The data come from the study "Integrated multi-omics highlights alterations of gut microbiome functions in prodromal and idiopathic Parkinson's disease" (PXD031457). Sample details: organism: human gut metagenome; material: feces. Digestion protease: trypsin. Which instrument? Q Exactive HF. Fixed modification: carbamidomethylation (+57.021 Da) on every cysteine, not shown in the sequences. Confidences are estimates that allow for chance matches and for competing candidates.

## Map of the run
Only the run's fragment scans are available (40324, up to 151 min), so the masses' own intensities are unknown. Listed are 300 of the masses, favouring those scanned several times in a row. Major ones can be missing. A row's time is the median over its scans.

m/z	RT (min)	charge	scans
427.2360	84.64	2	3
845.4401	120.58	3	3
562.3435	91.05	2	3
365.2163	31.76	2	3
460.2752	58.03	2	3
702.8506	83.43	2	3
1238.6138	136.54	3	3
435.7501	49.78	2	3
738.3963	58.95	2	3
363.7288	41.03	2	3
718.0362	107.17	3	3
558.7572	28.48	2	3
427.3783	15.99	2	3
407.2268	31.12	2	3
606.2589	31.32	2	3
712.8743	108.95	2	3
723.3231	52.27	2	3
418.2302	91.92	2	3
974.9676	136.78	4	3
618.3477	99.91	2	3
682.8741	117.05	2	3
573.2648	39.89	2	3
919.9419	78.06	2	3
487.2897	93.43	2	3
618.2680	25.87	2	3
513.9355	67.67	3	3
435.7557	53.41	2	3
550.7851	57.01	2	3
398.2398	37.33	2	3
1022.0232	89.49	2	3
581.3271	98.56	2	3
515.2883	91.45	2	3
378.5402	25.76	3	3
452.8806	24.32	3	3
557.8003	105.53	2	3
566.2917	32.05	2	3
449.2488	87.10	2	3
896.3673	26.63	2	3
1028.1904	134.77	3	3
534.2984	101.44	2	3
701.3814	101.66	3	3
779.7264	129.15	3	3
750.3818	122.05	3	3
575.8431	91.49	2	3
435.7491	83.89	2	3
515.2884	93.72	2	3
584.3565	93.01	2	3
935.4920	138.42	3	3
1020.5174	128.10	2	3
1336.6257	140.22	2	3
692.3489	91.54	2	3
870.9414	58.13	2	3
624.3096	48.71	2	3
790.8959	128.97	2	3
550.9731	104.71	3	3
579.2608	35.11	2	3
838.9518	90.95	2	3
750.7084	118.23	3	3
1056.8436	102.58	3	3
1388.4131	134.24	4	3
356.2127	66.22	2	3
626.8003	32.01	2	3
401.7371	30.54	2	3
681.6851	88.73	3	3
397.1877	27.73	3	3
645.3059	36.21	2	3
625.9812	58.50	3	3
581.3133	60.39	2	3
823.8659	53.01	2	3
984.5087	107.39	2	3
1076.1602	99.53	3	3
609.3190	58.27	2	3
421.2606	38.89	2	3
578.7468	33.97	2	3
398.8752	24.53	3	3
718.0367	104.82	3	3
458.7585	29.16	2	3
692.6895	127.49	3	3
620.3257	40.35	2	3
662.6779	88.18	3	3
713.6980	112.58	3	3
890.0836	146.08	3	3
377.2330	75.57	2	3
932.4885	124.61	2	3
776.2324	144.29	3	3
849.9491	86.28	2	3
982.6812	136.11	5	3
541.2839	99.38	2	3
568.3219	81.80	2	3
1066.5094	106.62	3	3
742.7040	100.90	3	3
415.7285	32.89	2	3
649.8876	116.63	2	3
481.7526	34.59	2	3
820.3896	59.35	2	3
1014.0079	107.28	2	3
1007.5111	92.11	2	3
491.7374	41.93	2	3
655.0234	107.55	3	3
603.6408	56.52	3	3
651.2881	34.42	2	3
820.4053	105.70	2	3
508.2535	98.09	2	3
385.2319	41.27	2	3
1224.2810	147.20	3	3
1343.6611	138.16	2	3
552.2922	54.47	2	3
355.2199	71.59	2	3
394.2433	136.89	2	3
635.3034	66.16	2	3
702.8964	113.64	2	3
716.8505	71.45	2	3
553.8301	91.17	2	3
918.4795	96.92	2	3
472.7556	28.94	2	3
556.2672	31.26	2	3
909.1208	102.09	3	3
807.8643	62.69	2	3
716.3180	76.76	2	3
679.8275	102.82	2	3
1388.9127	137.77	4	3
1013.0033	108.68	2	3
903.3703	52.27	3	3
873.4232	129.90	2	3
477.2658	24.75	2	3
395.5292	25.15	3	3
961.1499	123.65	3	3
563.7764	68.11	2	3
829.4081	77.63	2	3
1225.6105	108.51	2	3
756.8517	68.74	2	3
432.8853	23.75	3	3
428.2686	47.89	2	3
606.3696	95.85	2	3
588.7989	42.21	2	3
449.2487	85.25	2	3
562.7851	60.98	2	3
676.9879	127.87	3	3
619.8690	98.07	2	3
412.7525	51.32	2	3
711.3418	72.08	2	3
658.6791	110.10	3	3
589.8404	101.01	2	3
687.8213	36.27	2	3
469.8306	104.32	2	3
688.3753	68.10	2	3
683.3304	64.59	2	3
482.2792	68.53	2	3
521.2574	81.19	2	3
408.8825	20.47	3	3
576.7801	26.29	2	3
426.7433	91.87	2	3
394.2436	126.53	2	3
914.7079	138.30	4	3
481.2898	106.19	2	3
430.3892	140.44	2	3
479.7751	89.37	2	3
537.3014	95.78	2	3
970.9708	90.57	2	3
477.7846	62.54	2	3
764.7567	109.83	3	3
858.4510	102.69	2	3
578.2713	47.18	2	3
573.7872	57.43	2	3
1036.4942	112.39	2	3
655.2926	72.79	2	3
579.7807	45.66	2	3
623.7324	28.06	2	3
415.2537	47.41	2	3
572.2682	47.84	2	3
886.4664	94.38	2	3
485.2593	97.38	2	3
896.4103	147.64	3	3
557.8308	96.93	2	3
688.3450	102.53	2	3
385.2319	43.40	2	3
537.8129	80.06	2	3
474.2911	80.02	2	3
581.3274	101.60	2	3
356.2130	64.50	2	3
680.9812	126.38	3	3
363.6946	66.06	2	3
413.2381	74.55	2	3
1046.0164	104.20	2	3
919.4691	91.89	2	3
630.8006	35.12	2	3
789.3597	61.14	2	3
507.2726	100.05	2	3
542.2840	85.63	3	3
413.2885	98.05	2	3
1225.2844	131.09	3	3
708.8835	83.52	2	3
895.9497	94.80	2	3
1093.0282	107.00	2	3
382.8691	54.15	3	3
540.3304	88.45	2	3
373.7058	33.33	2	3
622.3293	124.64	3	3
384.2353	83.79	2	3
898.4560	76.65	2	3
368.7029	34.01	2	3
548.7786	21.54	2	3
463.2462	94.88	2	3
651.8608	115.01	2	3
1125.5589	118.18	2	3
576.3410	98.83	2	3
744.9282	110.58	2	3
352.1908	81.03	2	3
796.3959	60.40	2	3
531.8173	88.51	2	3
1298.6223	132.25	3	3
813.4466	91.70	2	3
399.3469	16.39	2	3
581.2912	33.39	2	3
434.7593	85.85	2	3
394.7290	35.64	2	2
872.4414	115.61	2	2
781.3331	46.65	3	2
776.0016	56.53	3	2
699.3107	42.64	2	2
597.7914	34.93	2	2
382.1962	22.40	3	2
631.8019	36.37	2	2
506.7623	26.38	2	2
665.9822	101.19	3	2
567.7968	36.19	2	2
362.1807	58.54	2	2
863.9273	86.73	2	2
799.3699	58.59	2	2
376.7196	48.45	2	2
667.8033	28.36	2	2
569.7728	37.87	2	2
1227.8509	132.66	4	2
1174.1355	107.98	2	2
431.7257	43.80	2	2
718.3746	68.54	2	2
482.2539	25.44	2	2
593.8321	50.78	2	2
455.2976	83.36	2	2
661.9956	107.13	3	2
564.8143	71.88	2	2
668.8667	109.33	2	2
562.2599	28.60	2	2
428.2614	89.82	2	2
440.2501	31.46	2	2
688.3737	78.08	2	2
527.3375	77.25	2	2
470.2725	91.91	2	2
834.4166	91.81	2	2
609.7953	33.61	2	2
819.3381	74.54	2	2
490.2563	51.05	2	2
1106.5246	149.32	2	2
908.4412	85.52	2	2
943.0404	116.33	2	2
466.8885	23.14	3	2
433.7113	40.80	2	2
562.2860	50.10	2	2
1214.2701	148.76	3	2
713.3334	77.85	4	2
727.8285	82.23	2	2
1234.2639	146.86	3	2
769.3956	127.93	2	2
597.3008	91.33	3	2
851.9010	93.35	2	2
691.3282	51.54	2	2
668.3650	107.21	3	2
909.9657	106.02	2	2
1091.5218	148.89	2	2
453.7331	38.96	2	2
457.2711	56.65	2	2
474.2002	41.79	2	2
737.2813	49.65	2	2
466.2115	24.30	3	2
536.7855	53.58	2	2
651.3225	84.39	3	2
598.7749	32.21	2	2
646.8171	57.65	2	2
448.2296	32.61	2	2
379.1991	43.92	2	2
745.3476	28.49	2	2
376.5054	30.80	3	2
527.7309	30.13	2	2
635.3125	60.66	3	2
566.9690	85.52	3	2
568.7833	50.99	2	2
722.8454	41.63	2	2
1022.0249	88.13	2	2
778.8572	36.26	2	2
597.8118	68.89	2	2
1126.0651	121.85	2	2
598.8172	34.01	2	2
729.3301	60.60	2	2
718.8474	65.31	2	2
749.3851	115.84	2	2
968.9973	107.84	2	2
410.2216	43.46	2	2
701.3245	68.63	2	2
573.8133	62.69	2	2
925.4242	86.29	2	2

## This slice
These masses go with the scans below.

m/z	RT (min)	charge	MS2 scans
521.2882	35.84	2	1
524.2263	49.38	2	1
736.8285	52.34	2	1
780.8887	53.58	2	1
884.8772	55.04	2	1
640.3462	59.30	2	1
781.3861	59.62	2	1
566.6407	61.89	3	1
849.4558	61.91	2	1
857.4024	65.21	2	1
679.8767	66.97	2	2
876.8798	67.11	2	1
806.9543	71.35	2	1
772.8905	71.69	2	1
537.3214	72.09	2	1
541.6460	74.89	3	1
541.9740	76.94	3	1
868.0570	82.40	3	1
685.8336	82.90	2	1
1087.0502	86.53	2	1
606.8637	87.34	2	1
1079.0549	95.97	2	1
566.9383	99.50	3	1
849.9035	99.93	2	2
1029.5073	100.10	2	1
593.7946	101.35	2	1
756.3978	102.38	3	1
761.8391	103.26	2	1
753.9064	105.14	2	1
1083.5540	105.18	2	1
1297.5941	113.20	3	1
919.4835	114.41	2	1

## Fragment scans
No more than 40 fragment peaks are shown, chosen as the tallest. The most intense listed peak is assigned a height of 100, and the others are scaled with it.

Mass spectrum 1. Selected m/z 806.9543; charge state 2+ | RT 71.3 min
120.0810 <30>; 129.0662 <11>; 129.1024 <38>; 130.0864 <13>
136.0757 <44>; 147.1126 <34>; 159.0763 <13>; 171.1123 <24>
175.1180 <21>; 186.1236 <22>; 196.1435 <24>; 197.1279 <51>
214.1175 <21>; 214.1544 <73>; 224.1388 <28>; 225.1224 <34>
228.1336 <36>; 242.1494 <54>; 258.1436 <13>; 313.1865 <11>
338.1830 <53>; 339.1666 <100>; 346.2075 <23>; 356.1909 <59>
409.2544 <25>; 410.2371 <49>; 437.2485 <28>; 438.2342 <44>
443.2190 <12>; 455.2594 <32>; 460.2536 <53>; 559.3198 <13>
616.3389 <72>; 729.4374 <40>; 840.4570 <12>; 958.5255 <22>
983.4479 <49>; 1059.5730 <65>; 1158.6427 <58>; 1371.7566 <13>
Annotation:
- y1, 147.11
- y3, 346.21
- y4, 460.25
- y5, 559.32
- y6, 616.34
- y9, 958.53
- y10, 1059.57
- y11, 1158.64
- y13, 1371.76
- b2, 242.15
- b3, 356.19
- b4, 455.26
- y1-H2O, 129.10
- y1-NH3, 130.09
- y2-NH3, 258.14
- y4-NH3, 443.22
- y8-NH3, 840.46
- b2-H2O, 224.14
- b2-NH3, 225.12
- b3-H2O, 338.18
- b3-NH3, 339.17
- b4-H2O, 437.25
- b4-NH3, 438.23
- a2, 214.15
- int LG, 171.11
- int NV-CO, 186.12
- int NV, 214.12
- int LN, 228.13
- int NVV, 313.19
Best candidate: QLNVVTTQLGVNAQK
P(correct): 99%

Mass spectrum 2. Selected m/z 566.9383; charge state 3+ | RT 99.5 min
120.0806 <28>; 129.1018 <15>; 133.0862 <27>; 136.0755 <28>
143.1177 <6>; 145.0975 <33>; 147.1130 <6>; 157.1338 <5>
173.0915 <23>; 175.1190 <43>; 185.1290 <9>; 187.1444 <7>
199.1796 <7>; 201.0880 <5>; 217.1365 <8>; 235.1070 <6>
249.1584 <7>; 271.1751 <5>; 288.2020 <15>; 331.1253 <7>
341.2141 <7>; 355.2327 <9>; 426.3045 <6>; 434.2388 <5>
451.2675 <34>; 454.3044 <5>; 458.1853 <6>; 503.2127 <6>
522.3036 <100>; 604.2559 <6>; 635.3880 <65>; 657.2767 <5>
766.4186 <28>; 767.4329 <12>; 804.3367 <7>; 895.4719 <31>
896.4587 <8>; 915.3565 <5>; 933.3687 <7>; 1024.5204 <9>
Annotation:
- y1, 175.12
- y2, 288.20
- y3, 451.27
- y4, 522.30
- y5, 635.39
- y6, 766.42
- y7, 895.47
- y8, 1024.52
- b2, 173.09
- b6, 604.26
- b8, 804.34
- b9, 933.37
- y2-NH3, 271.18
- y3-NH3, 434.24
- b5-H2O, 458.19
- b7-H2O, 657.28
- b9-H2O, 915.36
- a2, 145.10
- int LA-CO, 157.13
- int LA, 185.13
- int AE, 201.09
- int AY, 235.11
- int SDQ, 331.13
- int EEML, 503.21
- imm(Y), 136.08
- y6 isotope, 767.43
Best candidate: TATSDQAEEMLAYIR
P(correct): 99%

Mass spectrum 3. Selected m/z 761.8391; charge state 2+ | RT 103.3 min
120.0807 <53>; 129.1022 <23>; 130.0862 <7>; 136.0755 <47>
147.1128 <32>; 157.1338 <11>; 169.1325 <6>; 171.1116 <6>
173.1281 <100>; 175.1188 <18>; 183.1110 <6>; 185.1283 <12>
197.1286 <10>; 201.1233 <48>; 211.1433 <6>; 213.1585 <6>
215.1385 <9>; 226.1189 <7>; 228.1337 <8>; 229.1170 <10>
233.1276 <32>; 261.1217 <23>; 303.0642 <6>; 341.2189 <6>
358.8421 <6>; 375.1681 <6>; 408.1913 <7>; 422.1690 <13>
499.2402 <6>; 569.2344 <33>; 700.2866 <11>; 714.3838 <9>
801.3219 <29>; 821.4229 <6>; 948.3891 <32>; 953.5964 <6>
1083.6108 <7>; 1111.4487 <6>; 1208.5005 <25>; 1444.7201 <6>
Annotation:
- y1, 147.11
- y3, 422.17
- y4, 569.23
- y5, 700.29
- y6, 801.32
- y7, 948.39
- y8, 1111.45
- y9, 1208.50
- b2, 201.12
- y1-H2O, 129.10
- y1-NH3, 130.09
- b2-H2O, 183.11
- a2, 173.13
- int LN, 228.13
- int PY-CO, 233.13
- int PY, 261.12
- int NPY, 375.17
- int PYF, 408.19
- imm(F), 120.08
- imm(Y), 136.08
Best candidate: SLNPYFTMFCDK
P(correct): 99%

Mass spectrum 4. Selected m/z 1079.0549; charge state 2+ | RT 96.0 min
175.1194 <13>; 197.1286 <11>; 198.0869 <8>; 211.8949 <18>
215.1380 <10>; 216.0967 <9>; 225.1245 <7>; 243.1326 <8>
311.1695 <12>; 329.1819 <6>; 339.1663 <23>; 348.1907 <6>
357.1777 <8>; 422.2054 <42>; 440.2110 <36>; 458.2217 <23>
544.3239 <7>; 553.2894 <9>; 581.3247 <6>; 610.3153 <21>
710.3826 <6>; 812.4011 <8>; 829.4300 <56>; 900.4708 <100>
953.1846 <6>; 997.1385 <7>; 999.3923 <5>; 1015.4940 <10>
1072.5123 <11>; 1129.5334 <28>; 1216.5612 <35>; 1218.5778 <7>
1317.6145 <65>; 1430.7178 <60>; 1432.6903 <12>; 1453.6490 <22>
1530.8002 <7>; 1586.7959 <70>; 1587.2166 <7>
Annotation:
- y1, 175.12
- y5, 544.32
- y8, 829.43
- y9, 900.47
- y10, 1015.49
- y11, 1072.51
- y12, 1129.53
- y13, 1216.56
- y14, 1317.61
- y15, 1430.72
- y17, 1586.80
- b2, 243.13
- b3, 357.18
- b4, 458.22
- y8-NH3, 812.40
- b2-H2O, 225.12
- b3-H2O, 339.17
- b4-H2O, 440.21
- b5-H2O, 553.29
- b6-H2O, 610.32
- b7-NH3, 710.38
- a2, 215.14
- a3, 329.18
- int NT-H2O, 198.09
- int NT, 216.10
Best candidate: EINTIGVLTSGGDAPGMNAAIR
P(correct): 99%

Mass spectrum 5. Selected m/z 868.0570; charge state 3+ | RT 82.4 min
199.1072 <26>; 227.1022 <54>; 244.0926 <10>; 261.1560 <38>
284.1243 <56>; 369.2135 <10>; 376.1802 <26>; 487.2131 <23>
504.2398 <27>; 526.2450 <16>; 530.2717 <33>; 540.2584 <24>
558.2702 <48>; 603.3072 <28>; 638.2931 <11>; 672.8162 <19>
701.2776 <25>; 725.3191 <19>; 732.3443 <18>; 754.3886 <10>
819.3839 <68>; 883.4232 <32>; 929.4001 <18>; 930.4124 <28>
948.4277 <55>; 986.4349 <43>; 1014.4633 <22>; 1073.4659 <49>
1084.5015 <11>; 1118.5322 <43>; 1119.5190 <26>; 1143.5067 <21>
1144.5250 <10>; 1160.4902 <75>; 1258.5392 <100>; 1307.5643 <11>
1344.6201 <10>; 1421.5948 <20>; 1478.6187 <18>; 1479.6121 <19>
Annotation:
- y2, 261.16
- y3, 376.18
- y4, 504.24
- y5, 603.31
- y6, 732.34
- y7, 819.38
- y8, 948.43
- y10, 1118.53
- y12, 1344.62
- y12++, 672.82
- b5, 558.27
- b7, 754.39
- b8, 883.42
- b9, 1014.46
- b10, 1143.51
- b11, 1258.54
- y4-NH3, 487.21
- y8-H2O, 930.41
- b5-H2O, 540.26
- a5, 530.27
- int PE-CO, 199.11
- int PE, 227.10
- int QD, 244.09
- int PEG, 284.12
- int PEGLE, 526.25
- int PVEMED, 701.28
- y10 isotope, 1119.52
- b10 isotope, 1144.53
Best candidate: LGYSHPVEMEDPEGLESEVQDNK
P(correct): 99%

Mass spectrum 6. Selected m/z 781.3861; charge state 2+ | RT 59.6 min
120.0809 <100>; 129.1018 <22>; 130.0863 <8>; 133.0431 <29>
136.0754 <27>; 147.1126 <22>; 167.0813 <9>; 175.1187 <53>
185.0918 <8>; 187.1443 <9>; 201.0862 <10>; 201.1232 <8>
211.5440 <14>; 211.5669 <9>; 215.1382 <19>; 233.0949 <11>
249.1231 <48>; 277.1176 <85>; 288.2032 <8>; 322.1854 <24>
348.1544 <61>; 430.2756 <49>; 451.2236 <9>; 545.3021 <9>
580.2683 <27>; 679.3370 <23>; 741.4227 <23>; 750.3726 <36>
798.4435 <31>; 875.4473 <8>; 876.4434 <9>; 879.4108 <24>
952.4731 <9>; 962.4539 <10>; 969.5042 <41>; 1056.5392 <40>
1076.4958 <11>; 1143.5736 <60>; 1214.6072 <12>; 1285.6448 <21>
Annotation:
- y1, 175.12
- y2, 288.20
- y4, 430.28
- y5, 545.30
- y7, 741.42
- y8, 798.44
- y10, 969.50
- y11, 1056.54
- y12, 1143.57
- y13, 1214.61
- y14, 1285.64
- b2, 277.12
- b3, 348.15
- y10-NH3, 952.47
- a2, 249.12
- int EA, 201.09
- imm(F), 120.08
Best candidate: FEAASSGNGPVDAAIR
P(correct): 99%

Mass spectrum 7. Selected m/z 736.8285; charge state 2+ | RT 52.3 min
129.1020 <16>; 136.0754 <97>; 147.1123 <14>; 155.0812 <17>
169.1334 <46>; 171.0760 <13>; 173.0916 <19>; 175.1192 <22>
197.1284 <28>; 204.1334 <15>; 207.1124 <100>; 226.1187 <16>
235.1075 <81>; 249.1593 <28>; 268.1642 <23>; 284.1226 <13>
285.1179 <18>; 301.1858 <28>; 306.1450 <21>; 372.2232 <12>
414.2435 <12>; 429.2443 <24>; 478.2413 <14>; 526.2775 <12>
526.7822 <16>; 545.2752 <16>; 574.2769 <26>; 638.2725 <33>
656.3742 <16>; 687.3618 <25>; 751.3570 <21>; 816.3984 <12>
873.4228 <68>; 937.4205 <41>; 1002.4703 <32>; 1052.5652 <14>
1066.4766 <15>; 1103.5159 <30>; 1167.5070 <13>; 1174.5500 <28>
Annotation: none
Best candidate: no peptide assigned

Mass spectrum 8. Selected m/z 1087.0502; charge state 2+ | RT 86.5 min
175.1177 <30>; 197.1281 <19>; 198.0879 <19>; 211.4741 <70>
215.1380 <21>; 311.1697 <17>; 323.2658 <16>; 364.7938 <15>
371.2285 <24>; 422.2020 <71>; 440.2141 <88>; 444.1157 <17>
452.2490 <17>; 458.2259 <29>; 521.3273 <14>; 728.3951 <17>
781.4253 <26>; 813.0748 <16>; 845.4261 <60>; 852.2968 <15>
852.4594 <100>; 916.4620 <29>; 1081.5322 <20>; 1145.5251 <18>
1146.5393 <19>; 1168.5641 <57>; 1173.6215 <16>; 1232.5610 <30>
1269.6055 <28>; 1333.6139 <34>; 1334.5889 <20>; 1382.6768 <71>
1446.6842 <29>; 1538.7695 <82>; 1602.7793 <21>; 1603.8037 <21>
Against scan 4, the neutral mass is about 15.99 Da heavier. Shared peaks include scan 4's b4 and y1. Moved by the same mass: that scan's y8 to 845.43, y9 to 916.46, y12 to 1145.53, y13 to 1232.56, y14 to 1333.61.
Annotation:
- y1, 175.12
- y8, 845.43
- y9, 916.46
- y12, 1145.53
- y13, 1232.56
- y14, 1333.61
- y15, 1446.68
- y17, 1602.78
- b4, 458.23
- y8-CH4SO, 781.43
- y9-CH4SO, 852.46
- y12-CH4SO, 1081.53
- y13-CH4SO, 1168.56
- y14-CH4SO, 1269.61
- y15-CH4SO, 1382.68
- y17-CH4SO, 1538.77
- b4-H2O, 440.21
- a2, 215.14
- int TIGV, 371.23
- y12 isotope, 1146.54
- y17 isotope, 1603.80
Best candidate: EINTIGVLTSGGDAPGM[Oxidation]NAAIR
P(correct): 90%

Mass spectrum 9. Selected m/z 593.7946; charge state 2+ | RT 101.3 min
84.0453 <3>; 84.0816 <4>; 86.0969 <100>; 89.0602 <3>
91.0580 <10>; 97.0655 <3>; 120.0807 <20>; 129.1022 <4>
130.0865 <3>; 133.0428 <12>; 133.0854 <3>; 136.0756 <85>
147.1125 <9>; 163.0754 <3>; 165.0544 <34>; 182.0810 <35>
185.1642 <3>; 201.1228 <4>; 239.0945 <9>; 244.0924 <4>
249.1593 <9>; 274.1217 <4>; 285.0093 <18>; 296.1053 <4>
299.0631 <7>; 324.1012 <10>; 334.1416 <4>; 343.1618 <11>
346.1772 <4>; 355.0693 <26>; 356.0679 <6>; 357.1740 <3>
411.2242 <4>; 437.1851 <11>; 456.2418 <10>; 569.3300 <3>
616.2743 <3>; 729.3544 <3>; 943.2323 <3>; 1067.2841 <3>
Annotation:
- y1, 182.08
- b4, 357.17
- b5, 456.24
- b6, 569.33
- b7, 729.35
- int GGE, 244.09
- int LC, 274.12
- int CY-CO, 296.11
- int CY, 324.10
- int GGEV, 343.16
- int LCY, 437.19
- imm(E-H2O), 84.05
- imm(L/I), 86.10
- imm(C(cam)), 133.04
- imm(Y), 136.08
Best candidate: IGGEVLCYIY
P(correct): 90%

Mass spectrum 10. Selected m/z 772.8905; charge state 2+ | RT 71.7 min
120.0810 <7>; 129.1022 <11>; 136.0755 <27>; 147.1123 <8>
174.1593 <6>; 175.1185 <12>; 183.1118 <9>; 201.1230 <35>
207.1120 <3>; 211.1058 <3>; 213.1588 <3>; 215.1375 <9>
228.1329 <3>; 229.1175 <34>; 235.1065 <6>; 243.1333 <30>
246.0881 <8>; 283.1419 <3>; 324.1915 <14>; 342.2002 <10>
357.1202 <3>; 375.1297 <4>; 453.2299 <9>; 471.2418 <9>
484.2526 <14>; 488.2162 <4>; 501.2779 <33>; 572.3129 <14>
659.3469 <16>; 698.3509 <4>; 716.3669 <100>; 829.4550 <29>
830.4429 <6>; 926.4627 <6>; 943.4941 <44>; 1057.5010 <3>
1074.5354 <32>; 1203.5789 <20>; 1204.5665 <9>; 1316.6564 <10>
Annotation:
- y1, 175.12
- y4, 501.28
- y5, 572.31
- y6, 659.35
- y7, 716.37
- y8, 829.46
- y9, 943.49
- y10, 1074.54
- y11, 1203.58
- y12, 1316.66
- b2, 229.12
- b3, 342.20
- b4, 471.24
- y4-NH3, 484.25
- y7-H2O, 698.35
- y9-NH3, 926.46
- y10-NH3, 1057.50
- b2-H2O, 211.11
- b3-H2O, 324.19
- b4-H2O, 453.23
- a2, 201.12
- int VL, 213.16
- int LE-CO, 215.14
- int NI, 228.13
- int LE, 243.13
- int MN, 246.09
- int EMN-H2O, 357.12
- int EMN, 375.13
- int LEMN, 488.22
- y11 isotope, 1204.57
Best candidate: EVLEMNIGSAPQTR
P(correct): 99%

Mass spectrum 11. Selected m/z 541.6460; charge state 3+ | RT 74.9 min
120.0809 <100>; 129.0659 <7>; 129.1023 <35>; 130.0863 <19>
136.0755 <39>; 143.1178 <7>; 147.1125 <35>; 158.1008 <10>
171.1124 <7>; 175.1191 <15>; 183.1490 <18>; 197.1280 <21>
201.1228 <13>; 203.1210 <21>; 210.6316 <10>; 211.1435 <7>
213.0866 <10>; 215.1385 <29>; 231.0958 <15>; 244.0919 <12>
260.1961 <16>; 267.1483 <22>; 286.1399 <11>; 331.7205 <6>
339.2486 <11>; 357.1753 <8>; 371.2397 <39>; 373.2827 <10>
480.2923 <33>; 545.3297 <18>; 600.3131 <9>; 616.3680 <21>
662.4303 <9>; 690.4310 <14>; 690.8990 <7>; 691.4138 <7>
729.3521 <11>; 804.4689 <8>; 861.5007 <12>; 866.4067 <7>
Annotation:
- y1, 147.11
- y2, 260.20
- y3, 373.28
- y5, 545.33
- y6, 616.37
- y13++, 690.90
- y1-H2O, 129.10
- y1-NH3, 130.09
- b4-H2O, 480.29
- b6-H2O, 690.43
- b6-NH3, 691.41
- b7-H2O, 804.47
- b8-H2O, 861.50
- a2, 215.14
- int AGD, 244.09
- int GDL, 286.14
- int AGDL, 357.18
Best candidate: ELVRPINGQAGDLLK
P(correct): 90%

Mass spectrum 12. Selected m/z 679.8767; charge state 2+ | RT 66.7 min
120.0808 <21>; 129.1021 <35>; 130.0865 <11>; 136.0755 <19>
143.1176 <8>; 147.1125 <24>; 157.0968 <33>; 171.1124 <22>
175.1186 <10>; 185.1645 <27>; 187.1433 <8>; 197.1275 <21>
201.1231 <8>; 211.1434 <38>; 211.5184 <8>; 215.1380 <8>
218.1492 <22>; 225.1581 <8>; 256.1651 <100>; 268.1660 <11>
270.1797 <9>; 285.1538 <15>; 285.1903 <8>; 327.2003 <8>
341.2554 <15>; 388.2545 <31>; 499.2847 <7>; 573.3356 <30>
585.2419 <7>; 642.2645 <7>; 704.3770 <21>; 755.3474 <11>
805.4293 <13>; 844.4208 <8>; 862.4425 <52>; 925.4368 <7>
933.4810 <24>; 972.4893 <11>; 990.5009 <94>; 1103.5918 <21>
Annotation:
- y1, 147.11
- y2, 218.15
- y4, 388.25
- y6, 573.34
- y7, 704.38
- y8, 805.43
- y9, 862.44
- y10, 933.48
- y11, 990.50
- y12, 1103.59
- b2, 157.10
- b3, 256.17
- y1-NH3, 130.09
- y2-NH3, 201.12
- y5-NH3, 499.28
- y11-H2O, 972.49
- a2, 129.10
- int IG-CO, 143.12
- int IG, 171.11
- int GVI, 270.18
- int GVIG, 327.20
Best candidate: VGVIGAGTMGQGIAK
P(correct): 99%

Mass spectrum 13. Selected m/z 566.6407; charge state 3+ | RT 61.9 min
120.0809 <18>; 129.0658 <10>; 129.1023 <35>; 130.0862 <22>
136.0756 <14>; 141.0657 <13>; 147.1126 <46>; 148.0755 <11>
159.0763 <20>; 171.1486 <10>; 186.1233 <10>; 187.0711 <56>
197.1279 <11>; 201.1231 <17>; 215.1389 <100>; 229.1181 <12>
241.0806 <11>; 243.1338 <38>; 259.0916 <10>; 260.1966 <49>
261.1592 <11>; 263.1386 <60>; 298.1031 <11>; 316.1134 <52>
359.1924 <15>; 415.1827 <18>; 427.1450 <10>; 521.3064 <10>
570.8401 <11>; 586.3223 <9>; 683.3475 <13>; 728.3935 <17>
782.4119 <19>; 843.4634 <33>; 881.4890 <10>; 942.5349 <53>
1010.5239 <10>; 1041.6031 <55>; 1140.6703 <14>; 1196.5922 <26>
Annotation:
- y1, 147.11
- y2, 260.20
- y5, 586.32
- y7, 843.46
- y8, 942.53
- y9, 1041.60
- y9++, 521.31
- y10, 1140.67
- y10++, 570.84
- y13++, 728.39
- b2, 243.13
- y1-H2O, 129.10
- y1-NH3, 130.09
- a2, 215.14
- int EG-CO, 159.08
- int EG, 187.07
- int VT, 201.12
- int EV, 229.12
- int EE-H2O, 241.08
- int EE, 259.09
- int EGE-H2O, 298.10
- int EGE, 316.11
- int GEEV, 415.18
Best candidate: LEGEEVVVTRPNDLK
P(correct): 99%

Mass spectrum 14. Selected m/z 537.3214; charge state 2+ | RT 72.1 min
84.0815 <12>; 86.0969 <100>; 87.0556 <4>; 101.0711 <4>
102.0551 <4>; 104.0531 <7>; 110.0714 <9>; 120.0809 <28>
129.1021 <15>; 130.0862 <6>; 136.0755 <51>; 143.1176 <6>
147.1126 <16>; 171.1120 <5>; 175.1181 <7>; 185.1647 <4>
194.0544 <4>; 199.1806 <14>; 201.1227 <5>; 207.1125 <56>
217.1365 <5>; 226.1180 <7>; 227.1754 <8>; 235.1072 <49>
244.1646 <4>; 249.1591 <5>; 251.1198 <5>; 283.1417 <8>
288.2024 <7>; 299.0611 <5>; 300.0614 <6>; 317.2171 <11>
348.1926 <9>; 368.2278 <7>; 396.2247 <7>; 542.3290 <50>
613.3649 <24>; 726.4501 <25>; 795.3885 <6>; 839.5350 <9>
Annotation:
- y1, 147.11
- y3, 317.22
- y5, 542.33
- y6, 613.36
- y7, 726.45
- y8, 839.54
- b2, 235.11
- b3, 348.19
- y1-H2O, 129.10
- y1-NH3, 130.09
- a2, 207.11
- int GL-CO, 143.12
- int GL, 171.11
- int IL-CO, 199.18
- int PQ, 226.12
- int IL, 227.18
- int PQG, 283.14
- int PQGL, 396.22
- imm(K-NH3), 84.08
- imm(L/I), 86.10
- imm(Q), 101.07
- imm(Y), 136.08
Best candidate: AYILAPQGLK
P(correct): 99%

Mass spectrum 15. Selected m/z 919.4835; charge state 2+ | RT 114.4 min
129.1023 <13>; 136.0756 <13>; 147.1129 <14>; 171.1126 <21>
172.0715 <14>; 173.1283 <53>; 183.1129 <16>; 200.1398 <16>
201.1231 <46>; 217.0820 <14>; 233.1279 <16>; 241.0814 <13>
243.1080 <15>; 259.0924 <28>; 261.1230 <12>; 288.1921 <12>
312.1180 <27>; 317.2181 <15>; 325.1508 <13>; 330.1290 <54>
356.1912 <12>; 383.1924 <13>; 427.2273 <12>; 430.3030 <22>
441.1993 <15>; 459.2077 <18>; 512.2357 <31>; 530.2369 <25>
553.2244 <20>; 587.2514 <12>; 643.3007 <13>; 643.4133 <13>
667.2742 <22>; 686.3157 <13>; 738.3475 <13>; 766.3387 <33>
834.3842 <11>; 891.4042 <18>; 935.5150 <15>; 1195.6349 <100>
Annotation:
- y1, 147.11
- y3, 317.22
- y4, 430.30
- y6, 643.41
- y8, 935.52
- y10, 1195.63
- b2, 201.12
- b4, 459.21
- y1-H2O, 129.10
- b2-H2O, 183.11
- b4-H2O, 441.20
- b5-H2O, 512.24
- a2, 173.13
- int LG, 171.11
- int PY-CO, 233.13
- int EE-H2O, 241.08
- int EE, 259.09
- int PY, 261.12
- int EEA-H2O, 312.12
- int EEA, 330.13
- int PYYE, 553.22
- int PYYEN, 667.27
- int PYYENV, 766.34
- imm(Y), 136.08
Best candidate: SIEEALPYYENVLGLK
P(correct): 99%

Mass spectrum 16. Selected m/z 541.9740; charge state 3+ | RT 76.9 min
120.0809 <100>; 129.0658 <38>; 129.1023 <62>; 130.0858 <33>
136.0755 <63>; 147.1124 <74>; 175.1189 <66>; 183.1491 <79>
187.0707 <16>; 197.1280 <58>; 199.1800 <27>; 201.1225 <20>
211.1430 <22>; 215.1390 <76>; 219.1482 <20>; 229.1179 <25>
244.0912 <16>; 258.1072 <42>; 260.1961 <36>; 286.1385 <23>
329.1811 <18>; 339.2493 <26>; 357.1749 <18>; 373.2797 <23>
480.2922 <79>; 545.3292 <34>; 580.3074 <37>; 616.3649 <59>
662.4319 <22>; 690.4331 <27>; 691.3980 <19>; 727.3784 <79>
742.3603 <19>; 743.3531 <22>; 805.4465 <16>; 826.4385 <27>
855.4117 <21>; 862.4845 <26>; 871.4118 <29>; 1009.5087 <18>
Relative to scan 11, the neutral mass is about 0.98 Da heavier. Shared peaks include that scan's y1, y2, y3, y5 and y6. Shifted by that mass, divided by the ion's charge: that scan's y13++ to 691.40.
Annotation:
- y1, 147.11
- y2, 260.20
- y3, 373.28
- y5, 545.33
- y6, 616.36
- y13++, 691.40
- y1-H2O, 129.10
- y1-NH3, 130.09
- b4-H2O, 480.29
- b6-H2O, 690.43
- a2, 215.14
- int AGD, 244.09
- int IN[Deamidated]G, 286.14
- int AGDL, 357.17
Best candidate: ELVRPIN[Deamidated]GQAGDLLK
P(correct): 85%

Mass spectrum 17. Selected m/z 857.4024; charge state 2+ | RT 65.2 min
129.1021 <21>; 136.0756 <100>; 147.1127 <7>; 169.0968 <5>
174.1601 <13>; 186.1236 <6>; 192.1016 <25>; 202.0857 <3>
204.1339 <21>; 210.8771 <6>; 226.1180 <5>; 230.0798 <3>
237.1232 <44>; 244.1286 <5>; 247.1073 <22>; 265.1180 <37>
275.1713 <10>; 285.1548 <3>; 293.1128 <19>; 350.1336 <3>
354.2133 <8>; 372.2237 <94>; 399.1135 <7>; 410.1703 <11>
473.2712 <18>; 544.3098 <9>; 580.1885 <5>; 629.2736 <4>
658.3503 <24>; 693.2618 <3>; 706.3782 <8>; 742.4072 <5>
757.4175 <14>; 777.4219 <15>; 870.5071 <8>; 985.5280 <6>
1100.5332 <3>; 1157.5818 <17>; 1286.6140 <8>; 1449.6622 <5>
Annotation:
- y1, 147.11
- y2, 204.13
- y3, 275.17
- y4, 372.22
- y5, 473.27
- y6, 544.31
- y7, 658.35
- y8, 757.42
- y9, 870.51
- y10, 985.53
- y12, 1157.58
- y13, 1286.61
- b2, 265.12
- y1-H2O, 129.10
- y2-H2O, 186.12
- y4-H2O, 354.21
- b2-H2O, 247.11
- b3-H2O, 410.17
- a2, 237.12
- int PA, 169.10
- int PAG, 226.12
- int VNA, 285.15
- int YE, 293.11
- int YEG, 350.13
- imm(Y), 136.08
Best candidate: YTYEGDDLVNATPAGK
P(correct): 99%

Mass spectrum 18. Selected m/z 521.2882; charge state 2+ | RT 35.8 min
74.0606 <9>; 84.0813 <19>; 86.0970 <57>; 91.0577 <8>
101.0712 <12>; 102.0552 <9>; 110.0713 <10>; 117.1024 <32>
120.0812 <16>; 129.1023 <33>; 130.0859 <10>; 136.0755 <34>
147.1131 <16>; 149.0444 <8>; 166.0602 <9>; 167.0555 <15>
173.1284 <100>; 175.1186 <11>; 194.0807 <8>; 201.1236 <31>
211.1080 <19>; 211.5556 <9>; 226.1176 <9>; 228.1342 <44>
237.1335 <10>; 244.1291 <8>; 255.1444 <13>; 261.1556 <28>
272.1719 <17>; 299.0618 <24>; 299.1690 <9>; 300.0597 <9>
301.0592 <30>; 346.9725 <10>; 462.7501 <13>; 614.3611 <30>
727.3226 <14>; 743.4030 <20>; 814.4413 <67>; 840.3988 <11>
Annotation:
- y1, 175.12
- y2, 272.17
- y6, 614.36
- y7, 743.40
- y8, 814.44
- b2, 228.13
- b3, 299.17
- y2-NH3, 255.14
- y9-H2O++, 462.75
- b2-NH3, 211.11
- int GSV-H2O, 226.12
- int GSV, 244.13
- imm(Q), 101.07
- imm(E), 102.06
Best candidate: VQAEGSVVPR
P(correct): 99%

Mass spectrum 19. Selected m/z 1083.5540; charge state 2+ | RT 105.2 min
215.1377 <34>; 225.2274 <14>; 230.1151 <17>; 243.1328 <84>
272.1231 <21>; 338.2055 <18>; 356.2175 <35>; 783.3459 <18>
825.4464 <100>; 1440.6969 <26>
Annotation:
- y7, 825.45
- y13, 1440.70
- b2, 243.13
- b3, 356.22
- b3-H2O, 338.21
- a2, 215.14
- int QT, 230.12
- int VGD, 272.12
Best candidate: EILVGDVGQTVDDPYATFVK
P(correct): 60%

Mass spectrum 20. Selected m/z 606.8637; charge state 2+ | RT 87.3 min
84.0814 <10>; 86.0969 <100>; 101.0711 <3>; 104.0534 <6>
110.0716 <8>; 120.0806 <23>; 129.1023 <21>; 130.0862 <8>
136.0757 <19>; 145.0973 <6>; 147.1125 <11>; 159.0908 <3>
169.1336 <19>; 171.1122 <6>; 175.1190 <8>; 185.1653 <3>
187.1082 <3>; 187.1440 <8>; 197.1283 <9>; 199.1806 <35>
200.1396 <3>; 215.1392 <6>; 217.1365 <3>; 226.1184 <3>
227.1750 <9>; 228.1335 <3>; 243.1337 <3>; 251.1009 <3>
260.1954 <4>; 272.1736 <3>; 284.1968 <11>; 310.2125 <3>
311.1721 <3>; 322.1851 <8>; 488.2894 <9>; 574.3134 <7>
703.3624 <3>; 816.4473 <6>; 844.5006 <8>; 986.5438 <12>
Annotation:
- y1, 147.11
- y2, 260.20
- y5, 574.31
- y6, 703.36
- y7, 816.45
- y9, 986.54
- b2, 227.18
- b3, 284.20
- y1-H2O, 129.10
- y1-NH3, 130.09
- a2, 199.18
- int IG, 171.11
- int LE-CO, 215.14
- int LE, 243.13
- imm(K-NH3), 84.08
- imm(L/I), 86.10
Best candidate: IIGLLEANELK
P(correct): 99%

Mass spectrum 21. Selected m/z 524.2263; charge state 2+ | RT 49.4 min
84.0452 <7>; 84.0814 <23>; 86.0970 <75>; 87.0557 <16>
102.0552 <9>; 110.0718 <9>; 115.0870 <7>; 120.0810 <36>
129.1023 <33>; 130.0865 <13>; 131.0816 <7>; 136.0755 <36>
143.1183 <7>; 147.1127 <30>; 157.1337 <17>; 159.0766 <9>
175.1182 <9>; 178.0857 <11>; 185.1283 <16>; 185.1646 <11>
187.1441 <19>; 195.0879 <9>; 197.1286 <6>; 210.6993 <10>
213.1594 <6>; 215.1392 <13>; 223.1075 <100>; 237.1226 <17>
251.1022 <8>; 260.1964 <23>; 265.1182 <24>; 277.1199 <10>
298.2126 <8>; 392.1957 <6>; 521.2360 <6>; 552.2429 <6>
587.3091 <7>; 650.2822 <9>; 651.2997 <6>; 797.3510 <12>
Annotation:
- y1, 147.11
- y3, 392.20
- y4, 521.24
- y5, 650.28
- y6, 797.35
- b2, 251.10
- y1-H2O, 129.10
- y1-NH3, 130.09
- a2, 223.11
- imm(E-H2O), 84.05
- imm(K-NH3), 84.08
- imm(N), 87.06
- imm(E), 102.06
- imm(F), 120.08
- imm(Y), 136.08
Best candidate: SYFEENMK
P(correct): 99%

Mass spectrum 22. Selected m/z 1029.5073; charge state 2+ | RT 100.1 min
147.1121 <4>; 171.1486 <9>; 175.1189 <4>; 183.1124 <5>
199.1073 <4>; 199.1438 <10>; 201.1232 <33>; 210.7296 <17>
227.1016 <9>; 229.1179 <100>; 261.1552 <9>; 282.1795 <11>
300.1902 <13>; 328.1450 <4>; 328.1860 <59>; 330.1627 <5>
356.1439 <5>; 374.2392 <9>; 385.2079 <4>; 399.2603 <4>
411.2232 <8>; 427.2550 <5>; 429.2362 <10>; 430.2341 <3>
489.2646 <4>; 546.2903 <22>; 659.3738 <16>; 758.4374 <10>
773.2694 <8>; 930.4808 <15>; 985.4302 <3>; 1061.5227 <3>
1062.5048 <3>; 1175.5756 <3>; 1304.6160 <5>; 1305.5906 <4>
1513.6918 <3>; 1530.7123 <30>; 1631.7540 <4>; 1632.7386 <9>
Annotation:
- y1, 147.11
- y2, 261.16
- y3, 374.24
- y4, 489.26
- y5, 546.29
- y6, 659.37
- y7, 758.44
- y9, 930.48
- y10, 1061.52
- y11, 1175.58
- y12, 1304.62
- y14, 1530.71
- y15, 1631.75
- b2, 229.12
- b3, 328.19
- b4, 427.26
- y14-NH3, 1513.69
- a2, 201.12
- a3, 300.19
- a4, 399.26
- int VV-CO, 171.15
- int TP, 199.11
- int VV, 199.14
- int PE, 227.10
- int TPE, 328.15
- int PEE, 356.14
- int GDVI, 385.21
- int EVVT, 429.24
- int EVVT isotope, 430.23
Best candidate: VEVVTPEENMGDVIGDLNK
P(correct): 99%

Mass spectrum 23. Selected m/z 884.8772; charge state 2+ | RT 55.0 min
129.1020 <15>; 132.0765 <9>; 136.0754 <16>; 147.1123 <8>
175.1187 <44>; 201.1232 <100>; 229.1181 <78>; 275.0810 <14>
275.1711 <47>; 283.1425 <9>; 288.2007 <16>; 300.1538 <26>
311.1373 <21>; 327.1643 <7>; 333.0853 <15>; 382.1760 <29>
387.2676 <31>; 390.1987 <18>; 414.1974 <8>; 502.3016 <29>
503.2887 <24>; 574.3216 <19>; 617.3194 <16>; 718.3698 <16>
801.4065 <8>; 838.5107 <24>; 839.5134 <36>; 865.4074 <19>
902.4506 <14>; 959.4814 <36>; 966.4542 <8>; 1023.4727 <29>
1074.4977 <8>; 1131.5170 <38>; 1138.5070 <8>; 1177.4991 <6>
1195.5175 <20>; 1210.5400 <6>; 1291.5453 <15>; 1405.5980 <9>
Annotation:
- y1, 175.12
- y2, 288.20
- y3, 387.27
- y4, 502.30
- y5, 617.32
- y6, 718.37
- y7, 865.41
- y8, 966.45
- y9, 1023.47
- y10, 1138.51
- y11, 1195.52
- b2, 229.12
- b3, 300.15
- b4, 414.20
- y7-CH4SO, 801.41
- y8-CH4SO, 902.45
- y9-CH4SO, 959.48
- y10-CH4SO, 1074.50
- y11-CH4SO, 1131.52
- y11-H2O, 1177.50
- y12-CH4SO, 1291.55
- y13-CH4SO, 1405.60
- a2, 201.12
- int NC, 275.08
- int CGD, 333.09
Best candidate: DLANCGDGTM[Oxidation]TDDVIR
P(correct): 99%

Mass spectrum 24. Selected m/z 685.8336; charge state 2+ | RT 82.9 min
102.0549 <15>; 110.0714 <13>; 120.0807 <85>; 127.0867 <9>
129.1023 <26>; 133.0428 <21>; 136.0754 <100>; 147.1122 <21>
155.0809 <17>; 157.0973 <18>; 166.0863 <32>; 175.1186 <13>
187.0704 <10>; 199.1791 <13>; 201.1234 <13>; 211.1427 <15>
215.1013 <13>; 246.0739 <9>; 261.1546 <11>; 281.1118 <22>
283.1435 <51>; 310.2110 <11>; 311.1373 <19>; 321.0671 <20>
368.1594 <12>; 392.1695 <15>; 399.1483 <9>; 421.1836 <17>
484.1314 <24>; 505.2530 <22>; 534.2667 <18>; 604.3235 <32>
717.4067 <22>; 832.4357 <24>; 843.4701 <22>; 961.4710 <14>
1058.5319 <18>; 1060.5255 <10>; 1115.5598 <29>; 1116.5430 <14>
Annotation:
- y1, 147.11
- y2, 261.15
- y3, 421.18
- y4, 534.27
- y7, 843.47
- y9, 1060.53
- b2, 311.14
- b3, 368.16
- y1-H2O, 129.10
- a2, 283.14
- int PL, 211.14
- int PLV, 310.21
- imm(F), 120.08
- imm(C(cam)), 133.04
- imm(Y), 136.08
Best candidate: YFGCPLVLCNK
P(correct): 99%

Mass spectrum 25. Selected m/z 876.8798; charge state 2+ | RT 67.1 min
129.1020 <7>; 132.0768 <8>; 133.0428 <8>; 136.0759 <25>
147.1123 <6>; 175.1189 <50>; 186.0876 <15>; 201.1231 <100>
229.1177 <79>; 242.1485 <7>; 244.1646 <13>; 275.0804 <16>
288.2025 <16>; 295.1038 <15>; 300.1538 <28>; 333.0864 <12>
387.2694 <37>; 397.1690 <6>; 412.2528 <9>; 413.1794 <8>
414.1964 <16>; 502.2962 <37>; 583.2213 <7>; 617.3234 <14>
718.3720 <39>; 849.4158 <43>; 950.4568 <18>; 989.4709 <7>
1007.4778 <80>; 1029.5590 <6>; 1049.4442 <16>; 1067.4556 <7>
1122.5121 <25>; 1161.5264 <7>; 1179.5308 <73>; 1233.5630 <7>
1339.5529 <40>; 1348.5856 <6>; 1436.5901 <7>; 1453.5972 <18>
Against scan 23, the neutral mass is about 15.99 Da lighter. The peaks in common include that scan's b3, b4, y1, y2, y3, y4, y5 and y6. Shifted by that mass: scan 23's y7 to 849.42, y8 to 950.46, y9 to 1007.48, y10 to 1122.51, y11 to 1179.53.
Annotation:
- y1, 175.12
- y2, 288.20
- y3, 387.27
- y4, 502.30
- y5, 617.32
- y6, 718.37
- y7, 849.42
- y8, 950.46
- y9, 1007.48
- y10, 1122.51
- y11, 1179.53
- y12, 1339.55
- y13, 1453.60
- b2, 229.12
- b3, 300.15
- b4, 414.20
- y9-H2O, 989.47
- y11-H2O, 1161.53
- b4-NH3, 397.17
- a2, 201.12
- int AN, 186.09
- int NC, 275.08
- int CGD, 333.09
- imm(C(cam)), 133.04
Best candidate: DLANCGDGTMTDDVIR
P(correct): 99%

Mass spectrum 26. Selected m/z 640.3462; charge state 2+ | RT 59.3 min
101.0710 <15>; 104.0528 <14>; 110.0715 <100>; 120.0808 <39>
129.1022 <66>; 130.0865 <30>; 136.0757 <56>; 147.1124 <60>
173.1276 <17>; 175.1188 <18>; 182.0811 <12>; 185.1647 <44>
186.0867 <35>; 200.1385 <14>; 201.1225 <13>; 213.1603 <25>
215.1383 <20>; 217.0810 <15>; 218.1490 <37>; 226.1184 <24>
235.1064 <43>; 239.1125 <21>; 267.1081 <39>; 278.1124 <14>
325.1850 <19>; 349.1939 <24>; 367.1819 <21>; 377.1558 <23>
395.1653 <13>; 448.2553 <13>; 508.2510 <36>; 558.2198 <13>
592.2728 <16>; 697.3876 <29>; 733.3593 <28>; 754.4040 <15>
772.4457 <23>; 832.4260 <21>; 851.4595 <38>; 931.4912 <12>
Annotation:
- y1, 147.11
- y2, 218.15
- y3, 349.19
- y4, 448.26
- y7, 772.45
- b2, 267.11
- b3, 395.17
- b4, 508.25
- b6, 733.36
- b6++, 367.18
- b7, 832.43
- b8, 931.49
- y1-H2O, 129.10
- y1-NH3, 130.09
- y2-H2O, 200.14
- y2-NH3, 201.12
- b3-H2O, 377.16
- a2, 239.11
- int PQ, 226.12
- int PQV, 325.19
- imm(Q), 101.07
- imm(M), 104.05
- imm(H), 110.07
Best candidate: HEQLPQVVMAK
P(correct): 98%

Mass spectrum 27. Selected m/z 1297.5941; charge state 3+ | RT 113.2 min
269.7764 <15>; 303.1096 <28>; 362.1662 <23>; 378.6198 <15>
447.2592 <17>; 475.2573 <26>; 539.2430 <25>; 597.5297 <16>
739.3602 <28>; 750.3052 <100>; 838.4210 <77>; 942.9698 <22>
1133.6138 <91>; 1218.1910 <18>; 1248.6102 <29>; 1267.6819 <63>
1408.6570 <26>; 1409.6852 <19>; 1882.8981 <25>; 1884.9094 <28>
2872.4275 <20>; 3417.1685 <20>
Annotation:
- y4, 539.24
- y6, 739.36
- y7, 838.42
- y10, 1133.61
- y11, 1248.61
- y12, 1408.66
- y16, 1882.90
- int PTY, 362.17
- int IPTY, 475.26
- int PTYLCD, 750.31
Best candidate: GEEPEVNDTESYDNGTGVIPTYLCDPVVVTVDNYK as its M+2 isotope
P(correct): 55%

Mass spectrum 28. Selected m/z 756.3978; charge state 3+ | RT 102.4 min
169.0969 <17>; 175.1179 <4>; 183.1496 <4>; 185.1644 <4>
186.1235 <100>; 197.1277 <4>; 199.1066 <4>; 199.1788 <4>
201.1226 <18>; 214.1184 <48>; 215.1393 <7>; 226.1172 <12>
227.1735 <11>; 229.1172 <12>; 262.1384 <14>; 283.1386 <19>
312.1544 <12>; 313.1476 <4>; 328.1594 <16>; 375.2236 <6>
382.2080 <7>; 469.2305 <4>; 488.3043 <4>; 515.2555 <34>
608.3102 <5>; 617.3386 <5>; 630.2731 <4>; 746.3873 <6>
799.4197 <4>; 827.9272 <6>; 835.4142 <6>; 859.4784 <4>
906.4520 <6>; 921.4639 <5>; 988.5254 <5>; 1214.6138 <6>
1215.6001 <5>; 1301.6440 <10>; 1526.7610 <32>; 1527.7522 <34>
Annotation:
- y2, 262.14
- y3, 375.22
- y4, 488.30
- y5, 617.34
- y6, 746.39
- y7, 859.48
- y8, 988.53
- y10, 1214.61
- y11, 1301.64
- y13, 1526.76
- y14++, 827.93
- b2, 214.12
- b3, 328.16
- a2, 186.12
- int LL-CO, 199.18
- int LD-CO, 201.12
- int PQ, 226.12
- int LL, 227.17
- int LD, 229.12
- int PQS, 313.15
- int PEEL, 469.23
- y10 isotope, 1215.60
- y13 isotope, 1527.75
Best candidate: NVNVSVKPQSPEELEELLDK
P(correct): 99%

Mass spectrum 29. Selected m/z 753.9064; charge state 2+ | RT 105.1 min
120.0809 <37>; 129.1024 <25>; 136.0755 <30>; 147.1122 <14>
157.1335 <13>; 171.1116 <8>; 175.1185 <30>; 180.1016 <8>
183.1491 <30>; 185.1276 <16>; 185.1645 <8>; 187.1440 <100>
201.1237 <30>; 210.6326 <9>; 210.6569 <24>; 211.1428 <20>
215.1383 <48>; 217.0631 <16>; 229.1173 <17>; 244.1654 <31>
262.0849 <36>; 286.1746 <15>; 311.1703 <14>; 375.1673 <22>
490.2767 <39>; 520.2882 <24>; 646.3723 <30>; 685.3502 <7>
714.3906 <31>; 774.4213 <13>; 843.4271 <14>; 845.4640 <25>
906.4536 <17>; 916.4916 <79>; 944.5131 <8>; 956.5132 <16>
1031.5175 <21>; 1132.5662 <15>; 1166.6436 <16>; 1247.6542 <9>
Annotation:
- y1, 147.11
- y2, 244.17
- y8, 906.45
- b2, 215.14
- b3, 286.17
- y1-H2O, 129.10
- a2, 187.14
- imm(F), 120.08
Best candidate: TIATTIEEGFSLPK
P(correct): 90%

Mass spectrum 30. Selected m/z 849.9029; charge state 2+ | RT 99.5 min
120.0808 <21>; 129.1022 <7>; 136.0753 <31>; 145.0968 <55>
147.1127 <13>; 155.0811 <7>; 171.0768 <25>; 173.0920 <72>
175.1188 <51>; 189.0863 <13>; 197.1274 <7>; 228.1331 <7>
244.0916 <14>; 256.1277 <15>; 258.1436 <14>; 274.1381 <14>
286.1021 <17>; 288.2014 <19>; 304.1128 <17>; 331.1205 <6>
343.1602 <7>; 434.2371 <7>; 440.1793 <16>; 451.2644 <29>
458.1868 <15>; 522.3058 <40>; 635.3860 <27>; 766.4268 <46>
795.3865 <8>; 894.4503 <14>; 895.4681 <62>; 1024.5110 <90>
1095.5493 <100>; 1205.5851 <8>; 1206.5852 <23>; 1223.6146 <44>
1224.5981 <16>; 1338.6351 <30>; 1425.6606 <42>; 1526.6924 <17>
The same neutral mass as scan 2, in a different charge state and at about the same time. The peaks in common include that scan's y1, y2, y3, y4, y5, y6, y7 and y8.
Annotation:
- y1, 175.12
- y2, 288.20
- y3, 451.26
- y4, 522.31
- y5, 635.39
- y6, 766.43
- y7, 895.47
- y8, 1024.51
- y9, 1095.55
- y10, 1223.61
- y11, 1338.64
- y12, 1425.66
- b2, 173.09
- b3, 274.14
- y3-NH3, 434.24
- y10-H2O, 1205.59
- y10-NH3, 1206.59
- b2-H2O, 155.08
- b3-H2O, 256.13
- b4-H2O, 343.16
- b5-H2O, 458.19
- a2, 145.10
- int TS-H2O, 171.08
- int TS, 189.09
- int DQ, 244.09
- int TSD-H2O, 286.10
- int TSD, 304.11
- int SDQ, 331.12
- imm(Y), 136.08
- y10 isotope, 1224.60
Best candidate: TATSDQAEEMLAYIR
P(correct): 99%

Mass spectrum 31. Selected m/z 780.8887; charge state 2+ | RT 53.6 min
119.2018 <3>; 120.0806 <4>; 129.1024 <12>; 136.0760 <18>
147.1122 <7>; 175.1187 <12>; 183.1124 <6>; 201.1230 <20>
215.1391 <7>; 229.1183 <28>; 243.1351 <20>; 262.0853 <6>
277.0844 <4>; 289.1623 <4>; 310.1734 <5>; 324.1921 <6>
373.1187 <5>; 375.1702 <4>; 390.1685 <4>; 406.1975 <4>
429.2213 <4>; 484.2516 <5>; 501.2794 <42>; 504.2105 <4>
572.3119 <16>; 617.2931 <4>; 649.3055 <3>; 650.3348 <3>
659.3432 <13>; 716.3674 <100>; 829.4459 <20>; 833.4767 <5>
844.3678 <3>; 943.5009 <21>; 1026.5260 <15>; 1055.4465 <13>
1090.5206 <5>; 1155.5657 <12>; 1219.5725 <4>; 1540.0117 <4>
Against scan 10, this peptide measures about 16.00 Da heavier. Recurring here: scan 10's b2, y1, y4, y5, y6, y7, y8 and y9. Shifted by that mass: that scan's y10 to 1090.52, y11 to 1219.57.
Annotation:
- y1, 175.12
- y4, 501.28
- y5, 572.31
- y6, 659.34
- y7, 716.37
- y8, 829.45
- y9, 943.50
- y10, 1090.52
- y11, 1219.57
- b2, 229.12
- y4-NH3, 484.25
- y10-CH4SO, 1026.53
- y11-CH4SO, 1155.57
- b3-H2O, 324.19
- a2, 201.12
- int LE-CO, 215.14
- int LE, 243.14
- int M[Oxidation]N, 262.09
- int EM[Oxidation], 277.08
- int M[Oxidation]NI, 375.17
- int LEM[Oxidation], 390.17
- int LEM[Oxidation]N, 504.21
Best candidate: EVLEM[Oxidation]NIGSAPQTR
P(correct): 99%

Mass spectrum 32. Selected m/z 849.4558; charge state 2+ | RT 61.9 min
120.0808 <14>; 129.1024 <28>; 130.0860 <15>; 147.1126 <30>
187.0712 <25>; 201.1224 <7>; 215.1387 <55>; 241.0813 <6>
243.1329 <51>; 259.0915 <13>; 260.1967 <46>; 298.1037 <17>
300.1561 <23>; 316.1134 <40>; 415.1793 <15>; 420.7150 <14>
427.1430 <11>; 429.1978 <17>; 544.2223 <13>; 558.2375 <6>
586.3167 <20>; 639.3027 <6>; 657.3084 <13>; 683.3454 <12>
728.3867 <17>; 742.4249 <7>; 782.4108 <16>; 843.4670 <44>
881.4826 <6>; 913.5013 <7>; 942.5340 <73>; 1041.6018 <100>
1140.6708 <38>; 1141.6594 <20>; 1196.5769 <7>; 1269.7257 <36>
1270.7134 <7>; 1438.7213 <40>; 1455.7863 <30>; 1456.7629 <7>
The same neutral mass as scan 13, at another charge and at about the same time. Recurring here: scan 13's y1, y2, y5, y7, y8, y9, y10 and y13++.
Annotation:
- y1, 147.11
- y2, 260.20
- y5, 586.32
- y6, 742.42
- y7, 843.47
- y8, 942.53
- y9, 1041.60
- y10, 1140.67
- y11, 1269.73
- y13, 1455.79
- y13++, 728.39
- b2, 243.13
- b3, 300.16
- b4, 429.20
- b5, 558.24
- b6, 657.31
- b13, 1438.72
- y1-H2O, 129.10
- y1-NH3, 130.09
- b6-H2O, 639.30
- a2, 215.14
- int EG, 187.07
- int VT, 201.12
- int EE-H2O, 241.08
- int EE, 259.09
- int EGE-H2O, 298.10
- int EGE, 316.11
- int GEEV, 415.18
- y10 isotope, 1141.66
- y11 isotope, 1270.71
Best candidate: LEGEEVVVTRPNDLK
P(correct): 99%

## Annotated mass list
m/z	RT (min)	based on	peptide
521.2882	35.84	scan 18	VQAEGSVVPR
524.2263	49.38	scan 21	SYFEENMK
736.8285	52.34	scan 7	unknown
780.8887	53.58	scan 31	EVLEM[Oxidation]NIGSAPQTR
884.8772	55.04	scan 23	DLANCGDGTM[Oxidation]TDDVIR
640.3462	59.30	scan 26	HEQLPQVVMAK
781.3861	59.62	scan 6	FEAASSGNGPVDAAIR
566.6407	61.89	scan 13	LEGEEVVVTRPNDLK
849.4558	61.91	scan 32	LEGEEVVVTRPNDLK
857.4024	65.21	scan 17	YTYEGDDLVNATPAGK
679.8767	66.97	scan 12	VGVIGAGTMGQGIAK
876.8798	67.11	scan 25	DLANCGDGTMTDDVIR
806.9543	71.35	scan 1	QLNVVTTQLGVNAQK
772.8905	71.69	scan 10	EVLEMNIGSAPQTR
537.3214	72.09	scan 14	AYILAPQGLK
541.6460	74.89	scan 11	ELVRPINGQAGDLLK
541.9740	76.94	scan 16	ELVRPIN[Deamidated]GQAGDLLK
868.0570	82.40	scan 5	LGYSHPVEMEDPEGLESEVQDNK
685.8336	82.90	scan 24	YFGCPLVLCNK
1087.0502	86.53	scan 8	EINTIGVLTSGGDAPGM[Oxidation]NAAIR
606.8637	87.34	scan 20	IIGLLEANELK
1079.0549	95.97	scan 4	EINTIGVLTSGGDAPGMNAAIR
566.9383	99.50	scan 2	TATSDQAEEMLAYIR
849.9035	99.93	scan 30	TATSDQAEEMLAYIR
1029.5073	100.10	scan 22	VEVVTPEENMGDVIGDLNK
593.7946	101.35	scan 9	IGGEVLCYIY
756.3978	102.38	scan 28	NVNVSVKPQSPEELEELLDK
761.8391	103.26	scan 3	SLNPYFTMFCDK
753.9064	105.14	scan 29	TIATTIEEGFSLPK
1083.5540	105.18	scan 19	EILVGDVGQTVDDPYATFVK (uncertain)
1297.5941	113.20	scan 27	GEEPEVNDTESYDNGTGVIPTYLCDPVVVTVDNYK as its M+2 isotope (uncertain)
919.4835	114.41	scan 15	SIEEALPYYENVLGLK